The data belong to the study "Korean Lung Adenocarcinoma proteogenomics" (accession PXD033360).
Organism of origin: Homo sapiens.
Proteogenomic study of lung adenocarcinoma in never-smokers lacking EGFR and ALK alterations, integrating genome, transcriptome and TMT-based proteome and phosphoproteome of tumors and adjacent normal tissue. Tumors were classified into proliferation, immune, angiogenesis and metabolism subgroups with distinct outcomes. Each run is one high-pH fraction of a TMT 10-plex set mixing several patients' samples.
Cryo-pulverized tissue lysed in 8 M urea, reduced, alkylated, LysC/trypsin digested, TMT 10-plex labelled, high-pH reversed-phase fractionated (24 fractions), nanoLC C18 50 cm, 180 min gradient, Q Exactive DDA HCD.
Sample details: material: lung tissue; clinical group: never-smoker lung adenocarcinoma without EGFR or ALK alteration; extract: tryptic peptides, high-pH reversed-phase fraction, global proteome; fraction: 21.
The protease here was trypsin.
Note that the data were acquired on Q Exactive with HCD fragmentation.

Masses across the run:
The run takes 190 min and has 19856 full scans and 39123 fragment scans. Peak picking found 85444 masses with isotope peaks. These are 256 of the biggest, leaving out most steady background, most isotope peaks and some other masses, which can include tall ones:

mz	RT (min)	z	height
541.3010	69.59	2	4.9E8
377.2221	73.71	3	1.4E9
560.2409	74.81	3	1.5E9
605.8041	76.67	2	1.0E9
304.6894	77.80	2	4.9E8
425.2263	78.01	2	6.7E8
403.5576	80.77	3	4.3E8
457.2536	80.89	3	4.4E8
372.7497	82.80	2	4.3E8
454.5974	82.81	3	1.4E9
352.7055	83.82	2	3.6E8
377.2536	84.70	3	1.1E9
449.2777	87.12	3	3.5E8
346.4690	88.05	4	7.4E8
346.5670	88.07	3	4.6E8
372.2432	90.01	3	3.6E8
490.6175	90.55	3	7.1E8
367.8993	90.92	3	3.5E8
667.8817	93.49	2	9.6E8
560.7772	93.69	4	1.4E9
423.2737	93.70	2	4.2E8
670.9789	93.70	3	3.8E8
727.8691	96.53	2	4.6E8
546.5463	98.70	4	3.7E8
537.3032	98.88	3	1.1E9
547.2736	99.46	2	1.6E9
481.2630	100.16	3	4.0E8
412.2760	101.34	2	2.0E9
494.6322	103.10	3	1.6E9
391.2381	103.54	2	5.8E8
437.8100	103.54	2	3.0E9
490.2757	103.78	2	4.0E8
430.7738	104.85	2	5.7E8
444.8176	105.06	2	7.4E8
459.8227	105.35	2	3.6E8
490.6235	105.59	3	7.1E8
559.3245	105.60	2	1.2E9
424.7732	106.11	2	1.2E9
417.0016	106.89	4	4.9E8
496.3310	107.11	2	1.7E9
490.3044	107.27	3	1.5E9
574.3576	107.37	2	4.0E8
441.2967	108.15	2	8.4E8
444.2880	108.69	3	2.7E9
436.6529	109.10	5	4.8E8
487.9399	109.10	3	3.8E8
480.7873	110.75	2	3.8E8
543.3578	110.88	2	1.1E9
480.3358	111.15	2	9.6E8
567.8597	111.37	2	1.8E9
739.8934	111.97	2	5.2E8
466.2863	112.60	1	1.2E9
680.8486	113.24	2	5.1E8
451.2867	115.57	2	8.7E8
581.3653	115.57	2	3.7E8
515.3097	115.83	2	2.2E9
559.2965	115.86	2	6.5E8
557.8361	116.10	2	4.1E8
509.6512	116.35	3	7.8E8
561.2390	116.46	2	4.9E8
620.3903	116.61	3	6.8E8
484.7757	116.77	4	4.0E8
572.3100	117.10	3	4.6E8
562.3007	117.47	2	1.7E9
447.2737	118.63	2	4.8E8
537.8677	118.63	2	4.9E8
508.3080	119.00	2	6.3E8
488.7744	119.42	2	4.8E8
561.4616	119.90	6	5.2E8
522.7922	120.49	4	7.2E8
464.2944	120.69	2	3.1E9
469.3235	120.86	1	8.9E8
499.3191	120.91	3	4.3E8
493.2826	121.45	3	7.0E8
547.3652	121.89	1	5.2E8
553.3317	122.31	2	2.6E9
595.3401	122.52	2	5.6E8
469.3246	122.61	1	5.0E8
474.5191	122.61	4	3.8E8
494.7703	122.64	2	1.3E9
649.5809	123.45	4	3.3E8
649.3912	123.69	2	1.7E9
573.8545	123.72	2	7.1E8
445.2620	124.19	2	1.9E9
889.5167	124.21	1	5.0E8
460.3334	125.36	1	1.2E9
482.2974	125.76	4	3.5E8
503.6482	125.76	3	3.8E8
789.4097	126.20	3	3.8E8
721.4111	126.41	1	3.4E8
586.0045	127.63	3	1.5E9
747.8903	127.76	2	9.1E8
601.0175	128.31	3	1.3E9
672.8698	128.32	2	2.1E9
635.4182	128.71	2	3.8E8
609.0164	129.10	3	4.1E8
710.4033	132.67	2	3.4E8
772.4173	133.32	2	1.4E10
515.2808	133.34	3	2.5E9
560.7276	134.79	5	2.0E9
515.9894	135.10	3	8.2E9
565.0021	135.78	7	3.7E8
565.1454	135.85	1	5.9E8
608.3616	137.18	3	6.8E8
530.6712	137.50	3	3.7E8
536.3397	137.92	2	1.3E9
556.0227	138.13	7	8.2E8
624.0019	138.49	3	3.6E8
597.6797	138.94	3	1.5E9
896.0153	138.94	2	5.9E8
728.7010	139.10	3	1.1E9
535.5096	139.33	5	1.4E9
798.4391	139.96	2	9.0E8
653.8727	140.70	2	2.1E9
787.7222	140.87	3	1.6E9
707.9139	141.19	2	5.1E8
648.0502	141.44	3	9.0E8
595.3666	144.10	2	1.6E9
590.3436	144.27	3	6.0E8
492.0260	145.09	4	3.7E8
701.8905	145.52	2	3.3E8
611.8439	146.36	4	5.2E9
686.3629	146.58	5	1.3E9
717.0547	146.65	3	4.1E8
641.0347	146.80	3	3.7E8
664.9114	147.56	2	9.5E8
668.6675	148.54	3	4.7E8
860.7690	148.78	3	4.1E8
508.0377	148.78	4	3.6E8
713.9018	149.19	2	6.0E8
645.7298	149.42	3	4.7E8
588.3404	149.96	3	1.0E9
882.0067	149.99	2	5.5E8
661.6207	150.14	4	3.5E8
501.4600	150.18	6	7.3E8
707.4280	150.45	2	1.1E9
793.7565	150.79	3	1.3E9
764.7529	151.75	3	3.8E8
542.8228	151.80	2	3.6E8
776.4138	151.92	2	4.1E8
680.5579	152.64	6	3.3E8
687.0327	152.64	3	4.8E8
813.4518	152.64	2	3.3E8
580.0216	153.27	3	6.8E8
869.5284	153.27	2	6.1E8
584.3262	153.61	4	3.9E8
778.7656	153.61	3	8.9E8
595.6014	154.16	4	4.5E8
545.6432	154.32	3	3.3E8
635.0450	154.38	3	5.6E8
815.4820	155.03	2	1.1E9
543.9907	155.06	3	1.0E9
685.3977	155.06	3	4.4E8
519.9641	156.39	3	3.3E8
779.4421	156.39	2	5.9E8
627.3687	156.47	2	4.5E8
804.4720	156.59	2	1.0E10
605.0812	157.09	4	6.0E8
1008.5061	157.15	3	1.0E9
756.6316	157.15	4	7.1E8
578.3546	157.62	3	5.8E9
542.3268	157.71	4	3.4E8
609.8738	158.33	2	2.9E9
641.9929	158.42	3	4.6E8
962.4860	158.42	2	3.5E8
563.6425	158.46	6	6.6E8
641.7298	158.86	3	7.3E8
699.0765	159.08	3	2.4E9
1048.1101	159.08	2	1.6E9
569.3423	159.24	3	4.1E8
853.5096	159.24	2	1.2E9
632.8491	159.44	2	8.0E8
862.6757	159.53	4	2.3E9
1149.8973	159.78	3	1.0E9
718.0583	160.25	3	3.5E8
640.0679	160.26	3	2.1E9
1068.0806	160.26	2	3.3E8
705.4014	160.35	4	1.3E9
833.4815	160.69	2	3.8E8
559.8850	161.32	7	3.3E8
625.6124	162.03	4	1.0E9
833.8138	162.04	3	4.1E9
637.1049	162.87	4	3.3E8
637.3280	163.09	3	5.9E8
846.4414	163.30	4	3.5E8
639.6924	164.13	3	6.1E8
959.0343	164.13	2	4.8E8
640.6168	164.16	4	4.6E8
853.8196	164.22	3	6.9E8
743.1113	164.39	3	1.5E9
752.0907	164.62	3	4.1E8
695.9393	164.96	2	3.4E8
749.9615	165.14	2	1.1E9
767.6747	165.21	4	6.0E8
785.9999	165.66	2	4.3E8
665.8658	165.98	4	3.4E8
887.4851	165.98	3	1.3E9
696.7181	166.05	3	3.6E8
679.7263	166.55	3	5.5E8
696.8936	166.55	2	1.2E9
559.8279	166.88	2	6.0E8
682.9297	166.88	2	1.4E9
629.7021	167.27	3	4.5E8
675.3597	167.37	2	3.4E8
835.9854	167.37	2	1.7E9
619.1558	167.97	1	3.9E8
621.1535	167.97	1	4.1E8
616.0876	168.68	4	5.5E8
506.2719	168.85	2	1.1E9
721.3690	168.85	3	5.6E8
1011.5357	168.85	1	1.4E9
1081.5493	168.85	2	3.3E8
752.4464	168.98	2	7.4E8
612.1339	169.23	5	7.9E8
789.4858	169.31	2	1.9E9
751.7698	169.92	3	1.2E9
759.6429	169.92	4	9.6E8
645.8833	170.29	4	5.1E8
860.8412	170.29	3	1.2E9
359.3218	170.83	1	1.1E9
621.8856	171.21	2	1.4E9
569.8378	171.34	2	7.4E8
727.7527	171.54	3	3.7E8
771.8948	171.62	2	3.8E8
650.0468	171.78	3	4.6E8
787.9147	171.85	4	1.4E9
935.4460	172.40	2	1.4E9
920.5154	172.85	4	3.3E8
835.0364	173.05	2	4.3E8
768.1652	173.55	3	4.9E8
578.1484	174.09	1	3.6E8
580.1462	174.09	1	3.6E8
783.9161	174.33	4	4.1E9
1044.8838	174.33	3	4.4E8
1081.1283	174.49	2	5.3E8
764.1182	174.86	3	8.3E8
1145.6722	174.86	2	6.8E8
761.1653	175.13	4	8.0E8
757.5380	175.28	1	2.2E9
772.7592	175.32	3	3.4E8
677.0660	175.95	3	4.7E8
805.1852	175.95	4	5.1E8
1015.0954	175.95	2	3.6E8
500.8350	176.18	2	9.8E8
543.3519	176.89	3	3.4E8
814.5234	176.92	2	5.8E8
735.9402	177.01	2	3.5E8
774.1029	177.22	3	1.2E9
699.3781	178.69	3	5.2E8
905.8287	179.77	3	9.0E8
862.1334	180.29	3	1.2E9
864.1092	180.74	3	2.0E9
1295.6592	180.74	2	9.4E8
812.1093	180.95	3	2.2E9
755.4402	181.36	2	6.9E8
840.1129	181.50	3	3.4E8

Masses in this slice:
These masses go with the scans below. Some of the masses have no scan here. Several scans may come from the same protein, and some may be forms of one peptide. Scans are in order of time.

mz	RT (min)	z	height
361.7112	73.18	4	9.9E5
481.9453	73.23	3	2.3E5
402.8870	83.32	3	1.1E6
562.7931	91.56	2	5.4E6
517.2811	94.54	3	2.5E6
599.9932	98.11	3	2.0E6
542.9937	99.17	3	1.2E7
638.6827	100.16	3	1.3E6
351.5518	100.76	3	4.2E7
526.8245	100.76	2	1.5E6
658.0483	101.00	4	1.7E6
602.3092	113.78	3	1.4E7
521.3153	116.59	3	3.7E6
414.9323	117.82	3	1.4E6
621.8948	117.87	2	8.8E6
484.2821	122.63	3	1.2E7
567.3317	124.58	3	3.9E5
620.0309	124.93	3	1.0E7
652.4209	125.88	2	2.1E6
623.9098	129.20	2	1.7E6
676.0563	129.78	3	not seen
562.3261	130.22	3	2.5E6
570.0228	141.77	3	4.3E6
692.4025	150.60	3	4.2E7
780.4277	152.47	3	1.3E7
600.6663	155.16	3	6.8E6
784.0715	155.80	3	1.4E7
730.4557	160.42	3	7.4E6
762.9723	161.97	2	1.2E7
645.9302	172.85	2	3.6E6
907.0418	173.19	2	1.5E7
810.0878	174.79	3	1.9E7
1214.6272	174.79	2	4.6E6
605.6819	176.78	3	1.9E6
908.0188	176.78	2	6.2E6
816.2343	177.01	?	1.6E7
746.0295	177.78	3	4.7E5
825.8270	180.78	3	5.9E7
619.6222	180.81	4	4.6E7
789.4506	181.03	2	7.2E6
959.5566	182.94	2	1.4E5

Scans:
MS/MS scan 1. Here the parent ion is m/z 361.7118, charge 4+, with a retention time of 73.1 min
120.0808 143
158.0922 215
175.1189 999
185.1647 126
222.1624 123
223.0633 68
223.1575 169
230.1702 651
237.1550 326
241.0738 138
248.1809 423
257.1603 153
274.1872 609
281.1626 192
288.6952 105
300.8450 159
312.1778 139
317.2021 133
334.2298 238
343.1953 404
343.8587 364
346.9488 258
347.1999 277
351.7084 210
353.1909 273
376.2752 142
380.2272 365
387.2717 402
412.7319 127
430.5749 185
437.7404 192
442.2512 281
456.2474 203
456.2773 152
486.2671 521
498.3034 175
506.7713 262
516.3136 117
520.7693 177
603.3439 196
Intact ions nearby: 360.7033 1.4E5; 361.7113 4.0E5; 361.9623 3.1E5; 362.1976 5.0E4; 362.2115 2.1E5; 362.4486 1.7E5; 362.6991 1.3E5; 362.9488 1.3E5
Shortlist:
1) [+229.1629]-SRPDRSELVR [high]
Fragment matches:
ion	m/z
y1	175.1189
cleaved tag	230.1702
y2	274.1872
y8^2	486.2671
b4^2	343.1953
y3	387.2717
y6^2	380.2272
b2^2	237.1550
b7^3	353.1909
y1-NH3	158.0922
b6-NH3^2	456.2474
y5	603.3439
y7^2	437.7404
b5^3	281.1626
b7-NH3^2	520.7693
y4-H2O	498.3034
y2-NH3	257.1603
b2-NH3	456.2773
b1	317.2021
b5-NH3^2	412.7319
y4	516.3136

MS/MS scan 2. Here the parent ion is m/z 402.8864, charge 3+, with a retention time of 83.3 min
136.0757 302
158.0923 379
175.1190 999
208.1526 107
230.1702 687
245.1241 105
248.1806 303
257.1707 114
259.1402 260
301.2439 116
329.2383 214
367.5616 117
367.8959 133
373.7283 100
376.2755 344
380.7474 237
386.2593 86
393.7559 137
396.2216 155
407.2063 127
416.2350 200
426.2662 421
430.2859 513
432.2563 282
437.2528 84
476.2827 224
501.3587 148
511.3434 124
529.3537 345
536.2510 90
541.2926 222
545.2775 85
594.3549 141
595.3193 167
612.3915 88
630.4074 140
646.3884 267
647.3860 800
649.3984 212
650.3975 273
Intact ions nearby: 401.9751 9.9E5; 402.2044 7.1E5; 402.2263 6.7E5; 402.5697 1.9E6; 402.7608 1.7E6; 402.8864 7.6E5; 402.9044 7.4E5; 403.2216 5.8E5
Shortlist:
1) [+229.1629]-GRDLETMR [fairly high]
Fragment matches:
ion	m/z
y1	175.1190
cleaved tag	230.1702
b2-NH3	426.2662
y1-NH3	158.0923
b3-NH3	541.2926
y3	407.2063
y4	536.2510

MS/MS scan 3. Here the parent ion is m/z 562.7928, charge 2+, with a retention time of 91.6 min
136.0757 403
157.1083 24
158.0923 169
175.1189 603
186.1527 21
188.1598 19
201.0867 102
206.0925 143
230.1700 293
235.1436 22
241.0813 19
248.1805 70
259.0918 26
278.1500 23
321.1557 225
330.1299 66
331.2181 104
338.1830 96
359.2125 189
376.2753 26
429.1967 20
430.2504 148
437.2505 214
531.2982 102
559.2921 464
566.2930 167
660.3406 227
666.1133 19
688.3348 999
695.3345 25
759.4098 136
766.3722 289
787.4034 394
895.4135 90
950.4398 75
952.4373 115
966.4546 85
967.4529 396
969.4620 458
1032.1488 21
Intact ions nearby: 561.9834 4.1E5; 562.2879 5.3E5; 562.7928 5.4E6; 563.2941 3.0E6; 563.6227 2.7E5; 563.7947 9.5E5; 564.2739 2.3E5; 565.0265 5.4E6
Shortlist:
1) [+229.1629]-EAEEVYR [high]
Fragment matches:
ion	m/z
b4	688.3348
y1	175.1189
b3	559.2921
immonium Y	136.0757
b5	787.4034
cleaved tag	230.1700
y6	766.3722
a4	660.3406
y2-NH3	321.1557
y3	437.2505
b1	359.2125
y1-NH3	158.0923
y4	566.2930
b2	430.2504
a5	759.4098
a1	331.2181
a3	531.2982
internal AE	201.0867
y2	338.1830
internal AEE	330.1299
internal EE	259.0918
y5	695.3345
y1-H2O	157.1083
internal AEEV	429.1967
internal EE-H2O	241.0813

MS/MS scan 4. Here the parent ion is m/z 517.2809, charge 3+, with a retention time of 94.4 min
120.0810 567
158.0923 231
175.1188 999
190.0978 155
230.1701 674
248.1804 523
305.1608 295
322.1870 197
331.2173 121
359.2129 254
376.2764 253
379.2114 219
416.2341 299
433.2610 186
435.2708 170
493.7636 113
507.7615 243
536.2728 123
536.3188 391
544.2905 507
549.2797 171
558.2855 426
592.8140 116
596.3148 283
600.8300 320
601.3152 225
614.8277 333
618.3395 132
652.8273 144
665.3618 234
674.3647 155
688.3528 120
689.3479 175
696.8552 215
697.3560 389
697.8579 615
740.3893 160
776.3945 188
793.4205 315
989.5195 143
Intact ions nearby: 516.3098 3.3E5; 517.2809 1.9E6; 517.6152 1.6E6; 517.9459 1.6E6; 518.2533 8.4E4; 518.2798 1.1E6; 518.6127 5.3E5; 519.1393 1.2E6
Shortlist:
1) [+229.1629]-EGQGRQETLFR [high]
Fragment matches:
ion	m/z
y1	175.1188
cleaved tag	230.1701
immonium F	120.0810
b3	544.2905
b8^2	558.2855
y4	536.3188
b9^2	614.8277
y6	793.4205
b2	416.2341
y2-NH3	305.1608
y10^2	596.3148
b1	359.2129
b7^2	507.7615
y5	665.3618
y1-NH3	158.0923
b4	601.3152
b5^2	379.2114
y2	322.1870
y6-NH3	776.3945
b8-H2O^2	549.2797
y3	435.2708
b5-NH3	740.3893
y8-NH3	989.5195
a1	331.2173

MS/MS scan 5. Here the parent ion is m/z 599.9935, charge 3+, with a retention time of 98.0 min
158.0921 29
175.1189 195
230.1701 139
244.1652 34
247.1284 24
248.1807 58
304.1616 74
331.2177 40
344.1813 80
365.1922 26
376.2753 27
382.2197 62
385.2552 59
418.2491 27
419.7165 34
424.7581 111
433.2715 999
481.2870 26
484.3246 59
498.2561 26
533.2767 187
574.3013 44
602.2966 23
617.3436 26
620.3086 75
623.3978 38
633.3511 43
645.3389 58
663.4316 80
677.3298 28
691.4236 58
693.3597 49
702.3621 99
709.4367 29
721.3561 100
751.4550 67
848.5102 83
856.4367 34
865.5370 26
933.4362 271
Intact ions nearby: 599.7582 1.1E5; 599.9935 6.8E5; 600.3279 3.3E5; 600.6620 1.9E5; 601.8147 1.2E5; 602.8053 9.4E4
Shortlist:
1) [+229.1629]-TSDSTPDPQRVPLR [high]
Fragment matches:
ion	m/z
y7^2	433.2715
b7	933.4362
y1	175.1189
b3	533.2767
cleaved tag	230.1701
y7-NH3^2	424.7581
b5	721.3561
y7-NH3	848.5102
b4	620.3086
y6-NH3	751.4550
internal PQR	382.2197
y3	385.2552
y4	484.3246
internal PQRVPL	691.4236
a5	693.3597
y11^2	633.3511
b1	331.2177
y5-NH3	623.3978
y1-NH3	158.0921
b2	418.2491
internal PQRV	481.2870
y7	865.5370
b4-H2O	602.2966

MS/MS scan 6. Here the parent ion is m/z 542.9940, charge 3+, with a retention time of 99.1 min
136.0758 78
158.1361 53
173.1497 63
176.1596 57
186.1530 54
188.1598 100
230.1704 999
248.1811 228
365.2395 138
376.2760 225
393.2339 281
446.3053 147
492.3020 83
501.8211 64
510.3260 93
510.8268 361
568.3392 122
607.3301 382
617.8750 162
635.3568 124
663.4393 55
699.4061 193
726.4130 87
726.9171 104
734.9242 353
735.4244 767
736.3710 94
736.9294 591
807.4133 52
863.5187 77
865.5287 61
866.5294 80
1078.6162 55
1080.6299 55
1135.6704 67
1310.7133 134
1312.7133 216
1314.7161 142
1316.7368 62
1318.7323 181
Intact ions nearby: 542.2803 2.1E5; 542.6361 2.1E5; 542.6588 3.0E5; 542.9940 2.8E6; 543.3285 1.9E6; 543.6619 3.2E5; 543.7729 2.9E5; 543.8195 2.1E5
Shortlist:
1) [+229.1629]-YVDEASK[+229.1629]K[+229.1629] [high]
Fragment matches:
ion	m/z
cleaved tag	230.1704
b3	607.3301
y5^2	510.8268
b1	393.2339
y1	376.2760
y7^2	617.8750
y4^2	446.3053
a1	365.2395
y6^2	568.3392
b4	736.3710
b2	492.3020
immonium Y	136.0758
y6	1135.6704
y5-H2O^2	501.8211
b5	807.4133

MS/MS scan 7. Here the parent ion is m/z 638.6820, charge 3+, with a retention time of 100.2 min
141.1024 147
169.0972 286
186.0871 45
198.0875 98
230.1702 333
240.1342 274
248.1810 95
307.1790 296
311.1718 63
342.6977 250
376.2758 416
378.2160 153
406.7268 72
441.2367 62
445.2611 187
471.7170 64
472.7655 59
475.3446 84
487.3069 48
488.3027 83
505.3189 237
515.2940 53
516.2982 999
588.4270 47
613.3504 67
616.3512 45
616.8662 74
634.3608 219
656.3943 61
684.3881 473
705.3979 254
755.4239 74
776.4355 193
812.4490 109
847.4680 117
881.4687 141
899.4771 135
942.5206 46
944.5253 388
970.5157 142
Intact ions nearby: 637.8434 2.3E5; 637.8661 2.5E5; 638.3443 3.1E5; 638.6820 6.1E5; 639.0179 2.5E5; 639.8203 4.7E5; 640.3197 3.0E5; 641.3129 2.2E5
Shortlist:
1) [+229.1629]-GSAAPAAGSAPAAAEEK[+229.1629] [high]
Fragment matches:
ion	m/z
b4	516.2982
b6	684.3881
y1	376.2758
y7	944.5253
cleaved tag	230.1702
internal AP	169.0972
internal AAP	240.1342
y4	705.3979
y2	505.3189
y3	634.3608
y5	776.4355
b3	445.2611
internal AP-CO	141.1024
b10	970.5157
b9-H2O	881.4687
b9	899.4771
y6	847.4680
b8	812.4490
a4	488.3027
b7	755.4239
b5	613.3504
internal AAPA	311.1718
a6	656.3943
y7^2	472.7655
y2-H2O	487.3069
a10	942.5206
y3-H2O	616.3512

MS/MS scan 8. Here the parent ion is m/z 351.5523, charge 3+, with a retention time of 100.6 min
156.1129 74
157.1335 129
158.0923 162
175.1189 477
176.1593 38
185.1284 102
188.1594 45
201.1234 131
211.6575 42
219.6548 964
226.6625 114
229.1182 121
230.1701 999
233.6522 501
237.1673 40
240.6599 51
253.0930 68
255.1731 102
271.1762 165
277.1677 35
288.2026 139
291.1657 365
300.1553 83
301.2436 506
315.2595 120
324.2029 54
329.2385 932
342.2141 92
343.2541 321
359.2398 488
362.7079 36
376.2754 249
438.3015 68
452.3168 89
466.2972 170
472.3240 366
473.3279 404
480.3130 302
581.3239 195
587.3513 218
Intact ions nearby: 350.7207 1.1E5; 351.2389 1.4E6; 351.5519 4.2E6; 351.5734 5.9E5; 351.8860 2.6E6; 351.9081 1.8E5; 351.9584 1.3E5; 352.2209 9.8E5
Shortlist:
1) [+229.1629]-VHDLALR [high]
Fragment matches:
ion	m/z
cleaved tag	230.1701
b1	329.2385
a1	301.2436
b2^2	233.6522
y3	359.2398
y1	175.1189
y4	472.3240
b3^2	291.1657
y5	587.3513
b3	581.3239
b2	466.2972
y2-NH3	271.1762
y1-NH3	158.0923
y2	288.2026
internal DL-CO	201.1234
internal LA-CO	157.1335
internal DL	229.1182
internal LA	185.1284
y3-NH3	342.2141
internal DLA	300.1553
a2	438.3015
internal HD	253.0930
y6^2	362.7079

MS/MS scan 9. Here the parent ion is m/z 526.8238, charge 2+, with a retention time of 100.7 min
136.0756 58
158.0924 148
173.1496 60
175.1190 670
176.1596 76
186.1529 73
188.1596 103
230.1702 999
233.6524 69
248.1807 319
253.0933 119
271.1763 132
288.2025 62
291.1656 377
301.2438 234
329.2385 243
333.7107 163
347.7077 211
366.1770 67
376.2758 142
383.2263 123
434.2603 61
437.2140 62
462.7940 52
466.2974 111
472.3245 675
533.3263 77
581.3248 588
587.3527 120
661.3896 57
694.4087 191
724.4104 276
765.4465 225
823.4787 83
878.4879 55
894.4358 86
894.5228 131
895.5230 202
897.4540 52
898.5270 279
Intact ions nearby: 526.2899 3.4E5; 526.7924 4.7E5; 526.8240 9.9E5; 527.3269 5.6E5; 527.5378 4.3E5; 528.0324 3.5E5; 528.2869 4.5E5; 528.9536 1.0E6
The same neutral mass as scan 8, at another charge and at about the same time. Shared peaks include that scan's b1, b2, b3, y1, y2, y4 and y5.
Shortlist:
1) [+229.1629]-VHDLALR [high]
Fragment matches:
ion	m/z
cleaved tag	230.1702
y4	472.3245
y1	175.1190
b3	581.3248
y6	724.4104
b1	329.2385
a1	301.2438
b5	765.4465
b4^2	347.7077
b4	694.4087
y1-NH3	158.0924
y2-NH3	271.1763
b5^2	383.2263
y5	587.3527
internal HD	253.0933
b2	466.2974
internal HDL	366.1770
internal HDLA	437.2140
y2	288.2025

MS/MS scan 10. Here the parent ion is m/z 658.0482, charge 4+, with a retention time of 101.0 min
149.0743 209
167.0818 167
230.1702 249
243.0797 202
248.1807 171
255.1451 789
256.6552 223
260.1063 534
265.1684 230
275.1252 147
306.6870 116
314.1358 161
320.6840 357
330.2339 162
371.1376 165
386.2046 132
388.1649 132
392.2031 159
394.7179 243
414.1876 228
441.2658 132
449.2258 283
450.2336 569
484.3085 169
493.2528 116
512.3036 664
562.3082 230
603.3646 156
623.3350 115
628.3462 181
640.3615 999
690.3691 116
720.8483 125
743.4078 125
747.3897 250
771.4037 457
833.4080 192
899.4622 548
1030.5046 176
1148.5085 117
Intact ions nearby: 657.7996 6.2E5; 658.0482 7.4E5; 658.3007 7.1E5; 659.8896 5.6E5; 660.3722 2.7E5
Shortlist:
1) [+229.1629]-M[+15.9949]QAQMQMQMQGGDGDGGALGHHV [low]
2) [+229.1629]-MQAQM[+15.9949]QMQMQGGDGDGGALGHHV [very low]
3) [+229.1629]-MQAQMQM[+15.9949]QMQGGDGDGGALGHHV [very low]
4) [+229.1629]-MQAQMQMQM[+15.9949]QGGDGDGGALGHHV [very low]
Same sequence; the site is what is uncertain.
Fragment matches under the best match:
ion	m/z
b4-CH4SO	640.3615
y2	255.1451
b3-CH4SO	512.3036
b6-CH4SO	899.4622
b5-CH4SO	771.4037
y4	449.2258
y8	747.3897
cleaved tag	230.1702
y5	562.3082
b7-CH4SO	1030.5046
y3	392.2031
b2-CH4SO	441.2658
y13	1148.5085
y7	690.3691

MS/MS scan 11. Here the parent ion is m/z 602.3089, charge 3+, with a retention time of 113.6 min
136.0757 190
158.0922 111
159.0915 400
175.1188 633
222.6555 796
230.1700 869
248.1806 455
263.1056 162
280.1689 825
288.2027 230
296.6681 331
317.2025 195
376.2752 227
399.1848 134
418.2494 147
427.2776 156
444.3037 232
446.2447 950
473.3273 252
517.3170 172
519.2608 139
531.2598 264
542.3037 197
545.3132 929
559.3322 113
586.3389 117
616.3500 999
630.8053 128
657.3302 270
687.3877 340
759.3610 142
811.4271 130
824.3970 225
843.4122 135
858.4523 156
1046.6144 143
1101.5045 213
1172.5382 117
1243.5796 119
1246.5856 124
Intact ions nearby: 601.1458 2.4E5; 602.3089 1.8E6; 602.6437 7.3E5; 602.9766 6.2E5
Shortlist:
1) [+229.1629]-SEVAAGGGSWDDRLR [high]
Fragment matches:
ion	m/z
b4	616.3500
b2	446.2447
b3	545.3132
cleaved tag	230.1700
y4^2	280.1689
y3^2	222.6555
y1	175.1188
immonium W	159.0915
b5	687.3877
y5-NH3	657.3302
y9^2	531.2598
y3	444.3037
y2	288.2027
y10-NH3	1101.5045
y4-NH3	542.3037
b1	317.2025
a3	517.3170
b8	858.4523
y3-NH3	427.2776
a2	418.2494
b13^2	759.3610
y6-NH3	843.4122
y12^2	630.8053
b11	1246.5856
y12-NH3	1243.5796
y11-NH3	1172.5382
y4	559.3322
y1-NH3	158.0922

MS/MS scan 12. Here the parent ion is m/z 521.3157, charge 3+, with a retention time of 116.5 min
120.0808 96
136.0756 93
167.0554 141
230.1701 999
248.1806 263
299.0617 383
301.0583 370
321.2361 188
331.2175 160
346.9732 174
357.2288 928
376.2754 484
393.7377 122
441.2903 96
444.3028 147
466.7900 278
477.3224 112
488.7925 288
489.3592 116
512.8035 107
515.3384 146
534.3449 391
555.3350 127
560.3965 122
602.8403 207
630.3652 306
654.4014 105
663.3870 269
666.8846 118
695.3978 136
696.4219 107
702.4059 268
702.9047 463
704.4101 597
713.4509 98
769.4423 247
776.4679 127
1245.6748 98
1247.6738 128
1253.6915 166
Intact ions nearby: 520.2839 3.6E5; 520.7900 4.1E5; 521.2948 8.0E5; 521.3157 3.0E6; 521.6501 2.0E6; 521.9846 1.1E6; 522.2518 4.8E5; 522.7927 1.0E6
Shortlist:
1) [+229.1629]-TLADRLEGTK[+229.1629] [high]
Fragment matches:
ion	m/z
cleaved tag	230.1701
y1	376.2754
y3	534.3449
b4	630.3652
y6^2	466.7900
y4	663.3870
b5-NH3	769.4423
b1	331.2175
b2	444.3028
b3	515.3384
y5	776.4679
b5^2	393.7377
y2	477.3224

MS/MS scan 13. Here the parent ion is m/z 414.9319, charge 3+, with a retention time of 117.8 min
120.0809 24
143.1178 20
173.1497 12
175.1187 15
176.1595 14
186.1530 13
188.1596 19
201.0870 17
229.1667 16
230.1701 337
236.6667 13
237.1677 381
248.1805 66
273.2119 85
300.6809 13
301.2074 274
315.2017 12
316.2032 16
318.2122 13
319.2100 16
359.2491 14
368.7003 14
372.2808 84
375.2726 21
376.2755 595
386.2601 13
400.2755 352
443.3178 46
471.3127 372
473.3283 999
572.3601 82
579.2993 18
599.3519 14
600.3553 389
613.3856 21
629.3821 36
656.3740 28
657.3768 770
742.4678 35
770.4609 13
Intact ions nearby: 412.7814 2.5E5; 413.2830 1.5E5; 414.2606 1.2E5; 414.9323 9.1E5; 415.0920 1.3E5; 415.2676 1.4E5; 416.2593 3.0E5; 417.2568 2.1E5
Shortlist:
1) [+229.1629]-AVAEGIPK[+229.1629] [high]
Fragment matches:
ion	m/z
y2	473.3283
b5	657.3768
y1	376.2755
b4	600.3553
y2^2	237.1677
b3	471.3127
b2	400.2755
cleaved tag	230.1701
b1	301.2074
a1	273.2119
a2	372.2808
a4	572.3601
a3	443.3178
a5	629.3821
a6	742.4678
internal AE	201.0870
y1-NH3	359.2491
b6	770.4609

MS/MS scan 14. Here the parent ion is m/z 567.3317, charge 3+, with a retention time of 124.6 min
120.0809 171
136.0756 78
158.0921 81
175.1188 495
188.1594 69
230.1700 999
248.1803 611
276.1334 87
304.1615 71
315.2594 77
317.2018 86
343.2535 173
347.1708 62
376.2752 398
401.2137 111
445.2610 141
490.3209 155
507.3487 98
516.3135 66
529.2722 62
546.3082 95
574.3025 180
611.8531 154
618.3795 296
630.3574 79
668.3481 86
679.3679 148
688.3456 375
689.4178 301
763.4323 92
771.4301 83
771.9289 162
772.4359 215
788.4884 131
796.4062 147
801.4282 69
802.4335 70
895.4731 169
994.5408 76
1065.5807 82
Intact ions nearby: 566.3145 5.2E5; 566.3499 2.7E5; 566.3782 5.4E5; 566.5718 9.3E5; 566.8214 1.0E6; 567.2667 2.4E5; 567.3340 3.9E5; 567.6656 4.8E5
Shortlist:
1) [+229.1629]-IFQAVVQRQPER [high]
Fragment matches:
ion	m/z
cleaved tag	230.1700
y1	175.1188
b4	689.4178
b3	618.3795
b1	343.2535
immonium F	120.0809
y7-NH3	895.4731
b2	490.3209
y11^2	679.3679
y6-NH3	796.4062
b5	788.4884
y3	401.2137
b11^2	763.4323
internal FQ	276.1334
y5-NH3	668.3481
y9-NH3	1065.5807
y1-NH3	158.0921
a1	315.2594
y8-NH3	994.5408
y2	304.1615
internal FQA	347.1708
y4	529.2722

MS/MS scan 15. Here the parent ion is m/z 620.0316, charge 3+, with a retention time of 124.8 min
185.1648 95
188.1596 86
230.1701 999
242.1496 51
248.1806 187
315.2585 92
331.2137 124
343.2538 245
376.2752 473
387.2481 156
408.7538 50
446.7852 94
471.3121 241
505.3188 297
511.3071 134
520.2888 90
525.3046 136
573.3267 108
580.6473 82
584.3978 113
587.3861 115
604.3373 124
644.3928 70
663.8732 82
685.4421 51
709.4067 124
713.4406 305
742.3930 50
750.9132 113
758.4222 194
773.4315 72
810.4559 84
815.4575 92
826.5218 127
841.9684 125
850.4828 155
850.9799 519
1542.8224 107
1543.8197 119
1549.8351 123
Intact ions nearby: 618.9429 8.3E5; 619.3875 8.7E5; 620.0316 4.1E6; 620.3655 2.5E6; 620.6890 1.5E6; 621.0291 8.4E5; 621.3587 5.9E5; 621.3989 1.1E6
Shortlist:
1) [+229.1629]-LQLELNQEREK[+229.1629] [high]
Fragment matches:
ion	m/z
cleaved tag	230.1701
y1	376.2752
b4	713.4406
y2	505.3188
b1	343.2538
b2	471.3121
y10^2	758.4222
b5	826.5218
y3^2	331.2137
b3	584.3978
y7^2	573.3267
a1	315.2585
y4-NH3	773.4315
y3-NH3	644.3928
a4	685.4421

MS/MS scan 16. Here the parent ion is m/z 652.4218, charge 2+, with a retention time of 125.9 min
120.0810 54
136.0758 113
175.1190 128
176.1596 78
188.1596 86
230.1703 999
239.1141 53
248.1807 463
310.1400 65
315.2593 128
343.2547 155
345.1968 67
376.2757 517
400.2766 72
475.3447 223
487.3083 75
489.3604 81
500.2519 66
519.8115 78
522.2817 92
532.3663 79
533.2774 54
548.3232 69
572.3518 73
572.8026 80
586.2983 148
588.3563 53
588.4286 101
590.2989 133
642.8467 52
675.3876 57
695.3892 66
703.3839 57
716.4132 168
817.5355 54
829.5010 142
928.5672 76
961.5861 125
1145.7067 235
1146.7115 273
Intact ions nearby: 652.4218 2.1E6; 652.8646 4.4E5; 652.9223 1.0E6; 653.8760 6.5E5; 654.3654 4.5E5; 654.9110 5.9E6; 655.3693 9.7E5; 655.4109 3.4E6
Shortlist:
1) [+229.1629]-LGSTQIVK[+229.1629] [high]
Fragment matches:
ion	m/z
cleaved tag	230.1703
y1	376.2757
y2	475.3447
b5	716.4132
b1	343.2547
b6	829.5010
a1	315.2593
y7	961.5861
y3	588.4286
b7	928.5672
b3	487.3083
b2	400.2766
y5	817.5355
b4	588.3563

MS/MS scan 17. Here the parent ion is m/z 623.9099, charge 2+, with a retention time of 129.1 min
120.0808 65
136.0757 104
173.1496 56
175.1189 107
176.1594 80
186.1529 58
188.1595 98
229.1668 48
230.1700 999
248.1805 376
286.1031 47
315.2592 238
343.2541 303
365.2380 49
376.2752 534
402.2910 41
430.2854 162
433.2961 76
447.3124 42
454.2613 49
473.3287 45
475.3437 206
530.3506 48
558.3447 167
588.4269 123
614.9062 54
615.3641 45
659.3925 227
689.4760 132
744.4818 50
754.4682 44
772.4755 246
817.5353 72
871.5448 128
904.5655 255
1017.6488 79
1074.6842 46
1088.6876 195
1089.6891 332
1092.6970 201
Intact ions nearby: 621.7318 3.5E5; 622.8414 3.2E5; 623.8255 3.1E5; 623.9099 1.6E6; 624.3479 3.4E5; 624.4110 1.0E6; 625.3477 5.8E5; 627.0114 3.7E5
Shortlist:
1) [+229.1629]-LSQTLVK[+229.1629] [high]
Fragment matches:
ion	m/z
cleaved tag	230.1700
y1	376.2752
b1	343.2541
y6	904.5655
b5	772.4755
a1	315.2592
b4	659.3925
y2	475.3437
b3	558.3447
b2	430.2854
y4	689.4760
b6	871.5448
y3	588.4269
y5	817.5353
parent-H2O^2	614.9062
a5	744.4818
a3	530.3506
b5-H2O	754.4682
a2	402.2910

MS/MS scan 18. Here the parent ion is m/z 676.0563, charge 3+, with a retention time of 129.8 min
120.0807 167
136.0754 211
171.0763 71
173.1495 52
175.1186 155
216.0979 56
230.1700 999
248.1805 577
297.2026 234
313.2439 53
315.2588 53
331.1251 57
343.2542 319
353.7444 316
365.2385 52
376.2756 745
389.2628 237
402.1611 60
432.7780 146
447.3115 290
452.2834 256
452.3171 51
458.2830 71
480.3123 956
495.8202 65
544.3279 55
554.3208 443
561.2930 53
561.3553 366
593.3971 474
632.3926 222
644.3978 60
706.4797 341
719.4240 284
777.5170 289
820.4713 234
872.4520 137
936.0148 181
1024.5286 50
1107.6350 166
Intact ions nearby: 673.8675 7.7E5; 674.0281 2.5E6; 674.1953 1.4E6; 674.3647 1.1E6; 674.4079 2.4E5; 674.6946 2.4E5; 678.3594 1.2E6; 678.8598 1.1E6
Shortlist:
1) [+229.1629]-LHILASGADVTSANAK[+229.1629] [fairly high]
Fragment matches:
ion	m/z
cleaved tag	230.1700
b2	480.3123
y1	376.2756
b3	593.3971
b9^2	554.3208
y3	561.3553
b4	706.4797
b1	343.2542
b4^2	353.7444
y2	447.3115
b5	777.5170
y5	719.4240
b7-H2O^2	452.2834
b5^2	389.2628
b3^2	297.2026
y6	820.4713
y4	632.3926
b9	1107.6350
b6^2	432.7780
internal SGAD	331.1251
internal ASG	216.0979
y3-NH3	544.3279
a1	315.2588
a2	452.3171

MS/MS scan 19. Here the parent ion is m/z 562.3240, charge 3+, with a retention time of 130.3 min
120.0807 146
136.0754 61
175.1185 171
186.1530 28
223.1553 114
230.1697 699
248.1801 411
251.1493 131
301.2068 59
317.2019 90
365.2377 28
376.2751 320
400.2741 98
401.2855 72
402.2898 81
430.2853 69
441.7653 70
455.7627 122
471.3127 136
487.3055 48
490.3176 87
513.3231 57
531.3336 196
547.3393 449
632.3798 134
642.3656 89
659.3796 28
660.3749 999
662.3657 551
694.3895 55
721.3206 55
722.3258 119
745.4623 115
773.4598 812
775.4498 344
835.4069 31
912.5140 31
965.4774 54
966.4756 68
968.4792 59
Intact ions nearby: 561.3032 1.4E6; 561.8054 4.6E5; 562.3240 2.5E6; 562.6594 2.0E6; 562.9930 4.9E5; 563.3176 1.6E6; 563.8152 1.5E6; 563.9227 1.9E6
Shortlist:
1) [+229.1629]-SLTELHLDGNK[+229.1629] [high]
Fragment matches:
ion	m/z
b4	660.3749
b5	773.4598
cleaved tag	230.1697
y4	662.3657
y3	547.3393
y5	775.4498
y1	376.2751
b3	531.3336
a4	632.3798
internal LH	251.1493
b6^2	455.7627
a5	745.4623
internal LH-CO	223.1553
b1	317.2019
b4-H2O	642.3656
y2	490.3176
a2	402.2898
b2	430.2853
b3-H2O	513.3231
y6	912.5140

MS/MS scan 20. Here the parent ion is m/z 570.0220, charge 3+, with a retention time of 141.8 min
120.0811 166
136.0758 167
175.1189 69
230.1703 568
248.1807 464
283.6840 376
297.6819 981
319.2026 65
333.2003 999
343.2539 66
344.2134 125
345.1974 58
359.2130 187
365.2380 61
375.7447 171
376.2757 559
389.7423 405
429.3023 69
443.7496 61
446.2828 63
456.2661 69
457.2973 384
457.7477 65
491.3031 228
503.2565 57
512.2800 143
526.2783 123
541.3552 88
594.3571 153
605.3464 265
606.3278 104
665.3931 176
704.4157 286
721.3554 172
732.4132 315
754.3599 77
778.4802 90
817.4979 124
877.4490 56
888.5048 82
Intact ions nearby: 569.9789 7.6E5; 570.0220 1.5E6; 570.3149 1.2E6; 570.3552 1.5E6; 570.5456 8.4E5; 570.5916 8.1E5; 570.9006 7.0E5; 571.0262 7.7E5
Shortlist:
1) [+229.1629]-NLHALILVNN[+0.9840]K[+229.1629] [high]
Fragment matches:
ion	m/z
b4^2	333.2003
b3^2	297.6819
cleaved tag	230.1703
y1	376.2757
b5^2	389.7423
b2	457.2973
y4	704.4157
y3	605.3464
y2	491.3031
b4	665.3931
b3	594.3571
b1	344.2134
y5	817.4979
b5	778.4802
a2	429.3023
b6^2	446.2828

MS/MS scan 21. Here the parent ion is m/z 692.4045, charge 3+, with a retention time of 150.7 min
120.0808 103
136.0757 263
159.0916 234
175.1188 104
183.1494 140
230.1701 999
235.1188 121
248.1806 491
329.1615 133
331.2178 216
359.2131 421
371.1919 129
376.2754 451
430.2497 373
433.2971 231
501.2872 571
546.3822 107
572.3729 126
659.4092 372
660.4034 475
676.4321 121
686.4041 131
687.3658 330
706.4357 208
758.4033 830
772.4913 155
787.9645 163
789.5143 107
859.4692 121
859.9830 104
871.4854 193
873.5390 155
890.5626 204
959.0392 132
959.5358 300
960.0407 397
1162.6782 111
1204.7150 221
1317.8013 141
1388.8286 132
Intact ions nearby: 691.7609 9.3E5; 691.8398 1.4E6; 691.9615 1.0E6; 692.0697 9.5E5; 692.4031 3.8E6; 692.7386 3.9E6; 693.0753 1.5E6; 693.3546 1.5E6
Shortlist:
1) [+229.1629]-EAAWAISNLTISGRK[+229.1629] [high]
Fragment matches:
ion	m/z
cleaved tag	230.1701
b5	758.4033
b3	501.2872
y1	376.2754
b1	359.2131
b2	430.2497
y10^2	659.4092
b4	687.3658
immonium W	159.0916
y9	1204.7150
a1	331.2178
y6	890.5626
b6	871.4854
y12^2	787.9645
y6-NH3	873.5390
y5-NH3	772.4913
y10	1317.8013
internal AAW	329.1615
parent-H2O^3	686.4041
y3-NH3	572.3729
y4	676.4321
y5	789.5143

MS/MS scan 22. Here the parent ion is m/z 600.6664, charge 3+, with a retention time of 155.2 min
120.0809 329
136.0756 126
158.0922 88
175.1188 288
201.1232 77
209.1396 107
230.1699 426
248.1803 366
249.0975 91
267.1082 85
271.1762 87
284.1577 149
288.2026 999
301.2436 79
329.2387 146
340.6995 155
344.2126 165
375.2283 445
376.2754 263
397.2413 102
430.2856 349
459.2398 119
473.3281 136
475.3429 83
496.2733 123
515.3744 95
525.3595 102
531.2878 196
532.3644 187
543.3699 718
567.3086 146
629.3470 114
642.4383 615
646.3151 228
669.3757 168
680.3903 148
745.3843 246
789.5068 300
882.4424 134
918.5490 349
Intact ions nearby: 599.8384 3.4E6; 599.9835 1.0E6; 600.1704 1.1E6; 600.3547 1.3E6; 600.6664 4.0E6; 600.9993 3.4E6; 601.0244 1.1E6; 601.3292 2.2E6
Shortlist:
1) [+229.1629]-VTLVFEHVDQDLR [high]
Fragment matches:
ion	m/z
y2	288.2026
b3	543.3699
b4	642.4383
cleaved tag	230.1699
b2	430.2856
b6	918.5490
immonium F	120.0809
b5	789.5068
y1	175.1188
y6	745.3843
y5	646.3151
y4	531.2878
b1	329.2387
y7	882.4424
b3-H2O	525.3595
a3	515.3744
internal EH-H2O	249.0975
y1-NH3	158.0922
y2-NH3	271.1762
internal EH	267.1082
a1	301.2436

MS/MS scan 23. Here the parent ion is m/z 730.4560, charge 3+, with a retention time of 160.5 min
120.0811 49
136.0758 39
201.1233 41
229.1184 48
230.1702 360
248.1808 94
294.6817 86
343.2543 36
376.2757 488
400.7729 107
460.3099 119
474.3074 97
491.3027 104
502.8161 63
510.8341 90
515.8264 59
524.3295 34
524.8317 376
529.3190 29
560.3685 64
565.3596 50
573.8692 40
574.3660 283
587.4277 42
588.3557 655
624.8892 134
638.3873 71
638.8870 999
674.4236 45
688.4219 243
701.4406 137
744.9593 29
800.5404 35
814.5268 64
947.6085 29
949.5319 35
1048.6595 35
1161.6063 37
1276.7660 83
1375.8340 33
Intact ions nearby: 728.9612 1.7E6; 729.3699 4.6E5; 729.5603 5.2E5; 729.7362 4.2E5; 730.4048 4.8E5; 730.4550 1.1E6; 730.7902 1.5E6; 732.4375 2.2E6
Shortlist:
1) [+229.1629]-K[+229.1629]VNFTVEVLLPDK[+229.1629] [high]
Fragment matches:
ion	m/z
b7^2	638.8870
y3	588.3557
y1	376.2757
b5^2	524.8317
cleaved tag	230.1702
b6^2	574.3660
b8^2	688.4219
y4	701.4406
b3^2	400.7729
y2	491.3027
b4^2	474.3074
y3^2	294.6817
b7	1276.7660
y5	814.5268
b5-H2O^2	515.8264
b6-H2O^2	565.3596
immonium F	120.0811
internal VE	229.1184
b1	587.4277
internal TV	201.1233
b3	800.5404
b5	1048.6595
b8	1375.8340
b4	947.6085
b9^2	744.9593

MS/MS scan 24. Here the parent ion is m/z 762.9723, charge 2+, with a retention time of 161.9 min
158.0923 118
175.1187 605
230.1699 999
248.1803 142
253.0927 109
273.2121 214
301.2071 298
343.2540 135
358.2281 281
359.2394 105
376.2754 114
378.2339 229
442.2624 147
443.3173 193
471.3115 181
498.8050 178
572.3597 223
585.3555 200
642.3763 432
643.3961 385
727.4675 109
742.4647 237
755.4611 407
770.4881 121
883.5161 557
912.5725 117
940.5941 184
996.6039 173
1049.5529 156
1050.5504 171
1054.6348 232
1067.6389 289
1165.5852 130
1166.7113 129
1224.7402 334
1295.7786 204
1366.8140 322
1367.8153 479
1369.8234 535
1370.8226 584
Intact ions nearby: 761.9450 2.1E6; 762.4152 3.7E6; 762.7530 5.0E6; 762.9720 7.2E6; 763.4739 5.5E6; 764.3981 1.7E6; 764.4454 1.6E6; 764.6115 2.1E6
Shortlist:
1) [+229.1629]-AGLNGLQLAVLAR [high]
Fragment matches:
ion	m/z
cleaved tag	230.1699
y1	175.1187
b7	883.5161
b5	642.3763
b6	755.4611
y12	1224.7402
b1	301.2071
b9	1067.6389
b2	358.2281
y10	1054.6348
a1	273.2121
b4	585.3555
a3	443.3173
y9	940.5941
b3	471.3115
b8	996.6039
b10	1166.7113
y7	770.4881
y1-NH3	158.0923
a6	727.4675
y3	359.2394
Probably co-isolated: [+229.1629]-ITQAVLGAHDGGVFGLC[+57.0215]ALR (3+), giving b3 572.3597, b4 643.3961, b5 742.4647, b7 912.5725, y10 1049.5529

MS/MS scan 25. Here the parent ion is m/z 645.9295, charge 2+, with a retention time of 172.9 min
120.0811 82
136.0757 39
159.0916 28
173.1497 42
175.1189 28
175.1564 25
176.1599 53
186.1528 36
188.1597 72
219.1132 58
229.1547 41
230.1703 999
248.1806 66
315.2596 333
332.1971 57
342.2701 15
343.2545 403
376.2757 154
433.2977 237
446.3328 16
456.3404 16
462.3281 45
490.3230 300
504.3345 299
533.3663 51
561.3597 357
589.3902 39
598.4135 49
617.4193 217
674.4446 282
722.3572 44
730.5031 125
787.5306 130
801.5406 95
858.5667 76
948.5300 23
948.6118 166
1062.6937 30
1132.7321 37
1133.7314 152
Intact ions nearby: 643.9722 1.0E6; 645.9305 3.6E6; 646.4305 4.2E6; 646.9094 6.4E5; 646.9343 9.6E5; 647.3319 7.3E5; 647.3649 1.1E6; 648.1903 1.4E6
Shortlist:
1) [+229.1629]-IFALLAGK[+229.1629] [high]
Fragment matches:
ion	m/z
cleaved tag	230.1703
b1	343.2545
b3	561.3597
a1	315.2596
b2	490.3230
y3	504.3345
b4	674.4446
y2	433.2977
y4	617.4193
y7	948.6118
y1	376.2757
b5	787.5306
y5	730.5031
y6	801.5406
immonium F	120.0811
b6	858.5667
internal FA	219.1132
internal FAL	332.1971
a3	533.3663
a2	462.3281

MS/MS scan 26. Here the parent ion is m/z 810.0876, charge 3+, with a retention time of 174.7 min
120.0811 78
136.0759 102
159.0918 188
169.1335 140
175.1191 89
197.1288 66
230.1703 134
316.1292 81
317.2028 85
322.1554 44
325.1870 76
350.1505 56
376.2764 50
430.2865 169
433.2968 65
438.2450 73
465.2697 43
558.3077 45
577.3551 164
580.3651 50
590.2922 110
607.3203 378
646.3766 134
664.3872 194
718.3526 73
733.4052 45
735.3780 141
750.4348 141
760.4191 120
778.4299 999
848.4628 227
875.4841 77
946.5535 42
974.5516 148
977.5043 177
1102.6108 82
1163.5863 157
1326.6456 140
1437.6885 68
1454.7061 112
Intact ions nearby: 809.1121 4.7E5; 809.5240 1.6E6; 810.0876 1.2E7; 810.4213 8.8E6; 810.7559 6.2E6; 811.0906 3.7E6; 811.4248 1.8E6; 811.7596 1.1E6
Shortlist:
1) [+229.1629]-SLFSNPVQYWEIQPSTFR [high]
Fragment matches:
ion	m/z
b5	778.4299
y5	607.3203
y7	848.4628
b4	664.3872
immonium W	159.0918
y8	977.5043
b2	430.2865
b3	577.3551
y9	1163.5863
b7	974.5516
y6	735.3780
a5	750.4348
y10	1326.6456
internal PV-CO	169.1335
b4-H2O	646.3766
cleaved tag	230.1703
b5-H2O	760.4191
y11	1454.7061
y5-NH3	590.2922
immonium Y	136.0759
y1	175.1191
b1	317.2028
b8	1102.6108
internal WE	316.1292
immonium F	120.0811
b6	875.4841
internal PVQ	325.1870
y6-NH3	718.3526
y11-NH3	1437.6885
internal PV	197.1288
internal YW	350.1505
internal YW-CO	322.1554
a7	946.5535

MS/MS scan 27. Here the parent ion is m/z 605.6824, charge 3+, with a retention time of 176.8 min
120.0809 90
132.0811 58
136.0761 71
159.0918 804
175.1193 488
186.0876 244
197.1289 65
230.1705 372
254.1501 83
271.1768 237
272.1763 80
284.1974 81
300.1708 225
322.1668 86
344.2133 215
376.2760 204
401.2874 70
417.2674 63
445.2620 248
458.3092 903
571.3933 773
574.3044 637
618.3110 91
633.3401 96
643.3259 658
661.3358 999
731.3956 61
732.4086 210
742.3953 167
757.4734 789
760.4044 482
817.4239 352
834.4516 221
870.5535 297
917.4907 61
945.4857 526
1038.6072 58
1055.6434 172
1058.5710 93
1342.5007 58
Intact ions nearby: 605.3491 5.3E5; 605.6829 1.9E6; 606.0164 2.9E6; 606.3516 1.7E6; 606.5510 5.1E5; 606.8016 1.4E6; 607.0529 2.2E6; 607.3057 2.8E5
Shortlist:
1) [+229.1629]-NTESVGQLWLGLLR [high]
Fragment matches:
ion	m/z
b4	661.3358
y4	458.3092
immonium W	159.0918
y6	757.4734
y5	571.3933
b4-H2O	643.3259
b3	574.3044
b7	945.4857
y1	175.1193
b5	760.4044
cleaved tag	230.1705
b6	817.4239
y7	870.5535
b2	445.2620
internal GQ	186.0876
y2-NH3	271.1768
internal LW	300.1708
b1	344.2133
a5	732.4086
y9	1055.6434
b5-H2O	742.3953
a4	633.3401
b8	1058.5710
internal LGL	284.1974
internal LW-CO	272.1763
y3	401.2874
a2	417.2674
a7	917.4907
y9-NH3	1038.6072

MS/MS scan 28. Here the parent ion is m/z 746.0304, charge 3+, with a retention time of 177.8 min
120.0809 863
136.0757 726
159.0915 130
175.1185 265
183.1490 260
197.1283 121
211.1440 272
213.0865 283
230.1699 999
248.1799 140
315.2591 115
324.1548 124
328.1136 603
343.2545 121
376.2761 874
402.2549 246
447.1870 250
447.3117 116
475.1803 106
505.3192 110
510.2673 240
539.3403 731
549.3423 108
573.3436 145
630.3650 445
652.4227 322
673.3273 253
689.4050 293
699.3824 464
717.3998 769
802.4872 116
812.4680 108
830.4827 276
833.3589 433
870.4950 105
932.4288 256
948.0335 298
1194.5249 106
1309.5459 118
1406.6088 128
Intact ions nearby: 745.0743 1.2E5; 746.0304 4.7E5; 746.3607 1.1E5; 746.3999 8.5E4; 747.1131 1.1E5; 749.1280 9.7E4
Shortlist:
1) [+229.1629]-ETLGSLPDDFVC[+57.0215]YFTSR [high]
Fragment matches:
ion	m/z
cleaved tag	230.1699
immonium F	120.0809
b5	717.3998
immonium Y	136.0757
internal PDD	328.1136
b5-H2O	699.3824
b4	630.3650
y6	833.3589
a5	689.4050
internal PD	213.0865
b6	830.4827
internal LP	211.1440
y1	175.1185
internal LP-CO	183.1490
y7	932.4288
y5	673.3273
y4	510.2673
b3	573.3436
y11	1406.6088
y10	1309.5459
a6	802.4872
b6-H2O	812.4680
y9	1194.5249
internal PDDF	475.1803

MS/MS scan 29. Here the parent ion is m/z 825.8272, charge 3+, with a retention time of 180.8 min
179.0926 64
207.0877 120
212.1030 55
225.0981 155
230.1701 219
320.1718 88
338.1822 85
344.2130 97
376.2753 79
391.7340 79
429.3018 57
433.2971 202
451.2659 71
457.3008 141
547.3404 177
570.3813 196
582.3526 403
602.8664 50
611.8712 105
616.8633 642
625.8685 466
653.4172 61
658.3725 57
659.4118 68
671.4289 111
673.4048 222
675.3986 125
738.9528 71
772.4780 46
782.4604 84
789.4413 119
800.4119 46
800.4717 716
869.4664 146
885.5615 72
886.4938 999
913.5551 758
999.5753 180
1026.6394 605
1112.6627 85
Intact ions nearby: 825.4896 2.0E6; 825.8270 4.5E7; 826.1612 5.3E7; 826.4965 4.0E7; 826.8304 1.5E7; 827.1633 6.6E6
Shortlist:
1) [+229.1629]-NIITEIIHSILLPNQNGK[+229.1629] [high]
Fragment matches:
ion	m/z
y6	886.4938
b6	913.5551
b5	800.4717
b9-H2O^2	616.8633
b7	1026.6394
b9^2	625.8685
b8^2	582.3526
b10-H2O^2	673.4048
cleaved tag	230.1701
y2	433.2971
b3	570.3813
y7	999.5753
y3	547.3404
internal HS	225.0981
y6-NH3	869.4664
b2	457.3008
y4	675.3986
internal HS-H2O	207.0877
y5	789.4413
b4	671.4289
b1	344.2130
internal IHS-H2O	320.1718
y8	1112.6627
internal IHS	338.1822
b5-H2O	782.4604
y1	376.2753
a6	885.5615
internal IIHS	451.2659
b11^2	738.9528
b4-H2O	653.4172
a2	429.3018
y4-NH3	658.3725
internal PN	212.1030
a5	772.4780

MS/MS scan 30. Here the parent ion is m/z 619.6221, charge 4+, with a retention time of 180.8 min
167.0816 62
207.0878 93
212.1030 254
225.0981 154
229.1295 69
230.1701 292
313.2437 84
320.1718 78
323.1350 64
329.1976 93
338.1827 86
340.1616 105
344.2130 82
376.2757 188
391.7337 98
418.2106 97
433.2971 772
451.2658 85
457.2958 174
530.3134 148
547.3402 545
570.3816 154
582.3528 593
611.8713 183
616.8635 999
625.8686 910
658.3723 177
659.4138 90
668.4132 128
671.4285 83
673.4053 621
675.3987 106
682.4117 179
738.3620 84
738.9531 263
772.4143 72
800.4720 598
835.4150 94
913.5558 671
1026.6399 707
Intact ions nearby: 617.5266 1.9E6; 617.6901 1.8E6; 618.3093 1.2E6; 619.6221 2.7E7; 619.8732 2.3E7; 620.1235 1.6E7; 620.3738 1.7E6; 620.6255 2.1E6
Same neutral mass as scan 29, at another charge and at about the same time. The peaks in common include scan 29's b7, b8^2, b9^2, b11^2, y1, y2, y3 and y4.
Shortlist:
1) [+229.1629]-NIITEIIHSILLPNQNGK[+229.1629] [high]
Fragment matches:
ion	m/z
b9-H2O^2	616.8635
b9^2	625.8686
y2	433.2971
b7	1026.6399
b6	913.5558
b10-H2O^2	673.4053
b5	800.4720
b8^2	582.3528
y3	547.3402
cleaved tag	230.1701
b11^2	738.9531
internal PN	212.1030
y1	376.2757
b10^2	682.4117
y4-NH3	658.3723
b2	457.2958
internal HS	225.0981
b3	570.3816
y3-NH3	530.3134
y4	675.3987
internal PNQ	340.1616
internal HS-H2O	207.0878
internal IHS	338.1827
internal IIHS	451.2658
b4	671.4285
b1	344.2130
internal IHS-H2O	320.1718
y5-NH3	772.4143

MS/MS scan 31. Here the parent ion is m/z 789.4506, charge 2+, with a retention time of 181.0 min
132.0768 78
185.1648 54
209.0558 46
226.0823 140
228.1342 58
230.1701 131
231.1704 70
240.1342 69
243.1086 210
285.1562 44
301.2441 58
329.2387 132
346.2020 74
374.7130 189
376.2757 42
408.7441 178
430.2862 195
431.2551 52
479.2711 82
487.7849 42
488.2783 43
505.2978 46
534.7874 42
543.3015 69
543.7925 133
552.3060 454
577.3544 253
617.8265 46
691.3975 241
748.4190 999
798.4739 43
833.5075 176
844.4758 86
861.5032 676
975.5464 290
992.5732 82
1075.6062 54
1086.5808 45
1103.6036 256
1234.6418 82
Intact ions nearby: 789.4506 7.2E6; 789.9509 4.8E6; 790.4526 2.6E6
Shortlist:
1) [+229.1629]-VTFNGLNQMIVI [high]
Fragment matches:
ion	m/z
b5	748.4190
b6	861.5032
b7	975.5464
b8	1103.6036
b3	577.3544
b4	691.3975
internal NQ	243.1086
b2	430.2862
a6	833.5075
b1	329.2387
cleaved tag	230.1701
b6-NH3	844.4758
b9	1234.6418
y2	231.1704
internal LN	228.1342
a1	301.2441
a8	1075.6062
b8-NH3	1086.5808
internal NGL	285.1562

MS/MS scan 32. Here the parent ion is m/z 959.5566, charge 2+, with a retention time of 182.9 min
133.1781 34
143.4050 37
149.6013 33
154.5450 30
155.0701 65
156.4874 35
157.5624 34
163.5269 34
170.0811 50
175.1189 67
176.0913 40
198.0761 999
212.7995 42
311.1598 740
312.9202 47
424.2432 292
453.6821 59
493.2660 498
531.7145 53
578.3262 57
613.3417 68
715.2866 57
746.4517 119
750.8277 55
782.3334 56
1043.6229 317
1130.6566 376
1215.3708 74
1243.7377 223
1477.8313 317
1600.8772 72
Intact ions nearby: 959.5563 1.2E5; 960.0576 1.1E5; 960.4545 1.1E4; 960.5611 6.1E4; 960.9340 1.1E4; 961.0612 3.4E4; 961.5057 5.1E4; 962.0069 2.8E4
Shortlist: no peptide assigned

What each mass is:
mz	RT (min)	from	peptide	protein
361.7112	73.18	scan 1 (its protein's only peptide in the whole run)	[+229.1629]-SRPDRSELVR	MRTFB (rests on one peptide)
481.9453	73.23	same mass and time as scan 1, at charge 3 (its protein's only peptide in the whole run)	[+229.1629]-SRPDRSELVR	MRTFB (rests on one peptide)
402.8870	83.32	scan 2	[+229.1629]-GRDLETMR	KPNA4
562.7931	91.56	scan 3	[+229.1629]-EAEEVYR	LUC7L2
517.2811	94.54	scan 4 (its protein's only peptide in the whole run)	[+229.1629]-EGQGRQETLFR	TNFSF13 (or a close relative) (rests on one peptide)
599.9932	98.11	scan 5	[+229.1629]-TSDSTPDPQRVPLR	NUP98
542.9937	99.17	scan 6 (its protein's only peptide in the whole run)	[+229.1629]-YVDEASK[+229.1629]K[+229.1629]	RPS16 (rests on one peptide)
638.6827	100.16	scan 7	[+229.1629]-GSAAPAAGSAPAAAEEK[+229.1629]	RPLP2
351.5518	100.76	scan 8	[+229.1629]-VHDLALR	LUC7L2
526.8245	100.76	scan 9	[+229.1629]-VHDLALR	LUC7L2
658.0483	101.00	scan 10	[+229.1629]-M[+15.9949]QAQMQMQMQGGDGDGGALGHHV (site uncertain)	SEPTIN2
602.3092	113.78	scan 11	[+229.1629]-SEVAAGGGSWDDRLR	MAP1S
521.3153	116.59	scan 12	[+229.1629]-TLADRLEGTK[+229.1629]	RIOX2
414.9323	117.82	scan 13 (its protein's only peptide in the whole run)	[+229.1629]-AVAEGIPK[+229.1629]	MMUT (rests on one peptide)
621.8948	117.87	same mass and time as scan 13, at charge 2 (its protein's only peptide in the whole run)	[+229.1629]-AVAEGIPK[+229.1629]	MMUT (rests on one peptide)
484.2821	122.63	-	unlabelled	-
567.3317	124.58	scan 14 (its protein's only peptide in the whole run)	[+229.1629]-IFQAVVQRQPER	SLC27A1 (rests on one peptide)
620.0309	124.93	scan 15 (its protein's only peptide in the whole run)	[+229.1629]-LQLELNQEREK[+229.1629]	ROCK1 (rests on one peptide)
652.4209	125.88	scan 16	[+229.1629]-LGSTQIVK[+229.1629]	BPIFB1
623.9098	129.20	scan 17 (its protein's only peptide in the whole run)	[+229.1629]-LSQTLVK[+229.1629]	CEP170B (rests on one peptide)
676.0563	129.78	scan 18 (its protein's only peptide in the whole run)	[+229.1629]-LHILASGADVTSANAK[+229.1629]	BAZ1A (rests on one peptide)
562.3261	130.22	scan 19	[+229.1629]-SLTELHLDGNK[+229.1629]	DCN
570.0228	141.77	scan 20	[+229.1629]-NLHALILVNN[+0.9840]K[+229.1629]	DCN
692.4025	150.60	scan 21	[+229.1629]-EAAWAISNLTISGRK[+229.1629]	KPNA4 (or a close relative)
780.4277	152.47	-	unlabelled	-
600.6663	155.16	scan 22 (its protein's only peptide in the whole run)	[+229.1629]-VTLVFEHVDQDLR	CDK4 (rests on one peptide)
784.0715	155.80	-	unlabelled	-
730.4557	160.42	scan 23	[+229.1629]-K[+229.1629]VNFTVEVLLPDK[+229.1629]	SEC14L2
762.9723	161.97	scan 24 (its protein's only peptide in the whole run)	[+229.1629]-AGLNGLQLAVLAR	WRNIP1 (rests on one peptide)
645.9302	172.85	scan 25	[+229.1629]-IFALLAGK[+229.1629]	NUP98
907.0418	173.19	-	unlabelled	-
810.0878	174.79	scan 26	[+229.1629]-SLFSNPVQYWEIQPSTFR	DCN
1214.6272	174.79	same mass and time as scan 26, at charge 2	[+229.1629]-SLFSNPVQYWEIQPSTFR	DCN
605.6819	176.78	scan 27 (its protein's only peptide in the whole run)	[+229.1629]-NTESVGQLWLGLLR	TUT7 (rests on one peptide)
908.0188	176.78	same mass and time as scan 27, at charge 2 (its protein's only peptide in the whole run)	[+229.1629]-NTESVGQLWLGLLR	TUT7 (rests on one peptide)
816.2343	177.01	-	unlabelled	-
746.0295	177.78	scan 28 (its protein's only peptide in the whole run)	[+229.1629]-ETLGSLPDDFVC[+57.0215]YFTSR	ERN1 (rests on one peptide)
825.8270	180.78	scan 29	[+229.1629]-NIITEIIHSILLPNQNGK[+229.1629]	BPIFB1
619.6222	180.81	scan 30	[+229.1629]-NIITEIIHSILLPNQNGK[+229.1629]	BPIFB1
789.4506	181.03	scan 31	[+229.1629]-VTFNGLNQMIVI	DCN
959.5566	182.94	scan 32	unlabelled	-

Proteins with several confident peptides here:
- Scans 2 and 21: 2 peptides of Importin subunit alpha-3 (KPNA4, O00629). These scans cover residues 19-26 and 387-401 of its 521 residues. 1 of the peptides could also come from a close relative.
- Scans 3, 8 and 9: 2 peptides of Putative RNA-binding protein Luc7-like 2 (LUC7L2, Q9Y383). These scans cover residues 62-68 and 168-174 of its 392 residues.
- Scans 5 and 25: 2 peptides of Nuclear pore complex protein Nup98-Nup96 (NUP98, P52948). These scans cover residues 1398-1405 and 1768-1781 of its 1817 residues.
- Scans 16, 29 and 30: 2 peptides of BPI fold-containing family B member 1 (BPIFB1, Q8TDL5). These scans cover residues 332-339 and 424-441 of its 484 residues.
- Scans 19, 20, 26 and 31: 4 peptides of Decorin (DCN, P07585). These scans cover residues 106-116, 168-179, 222-232 and 328-345 of its 359 residues.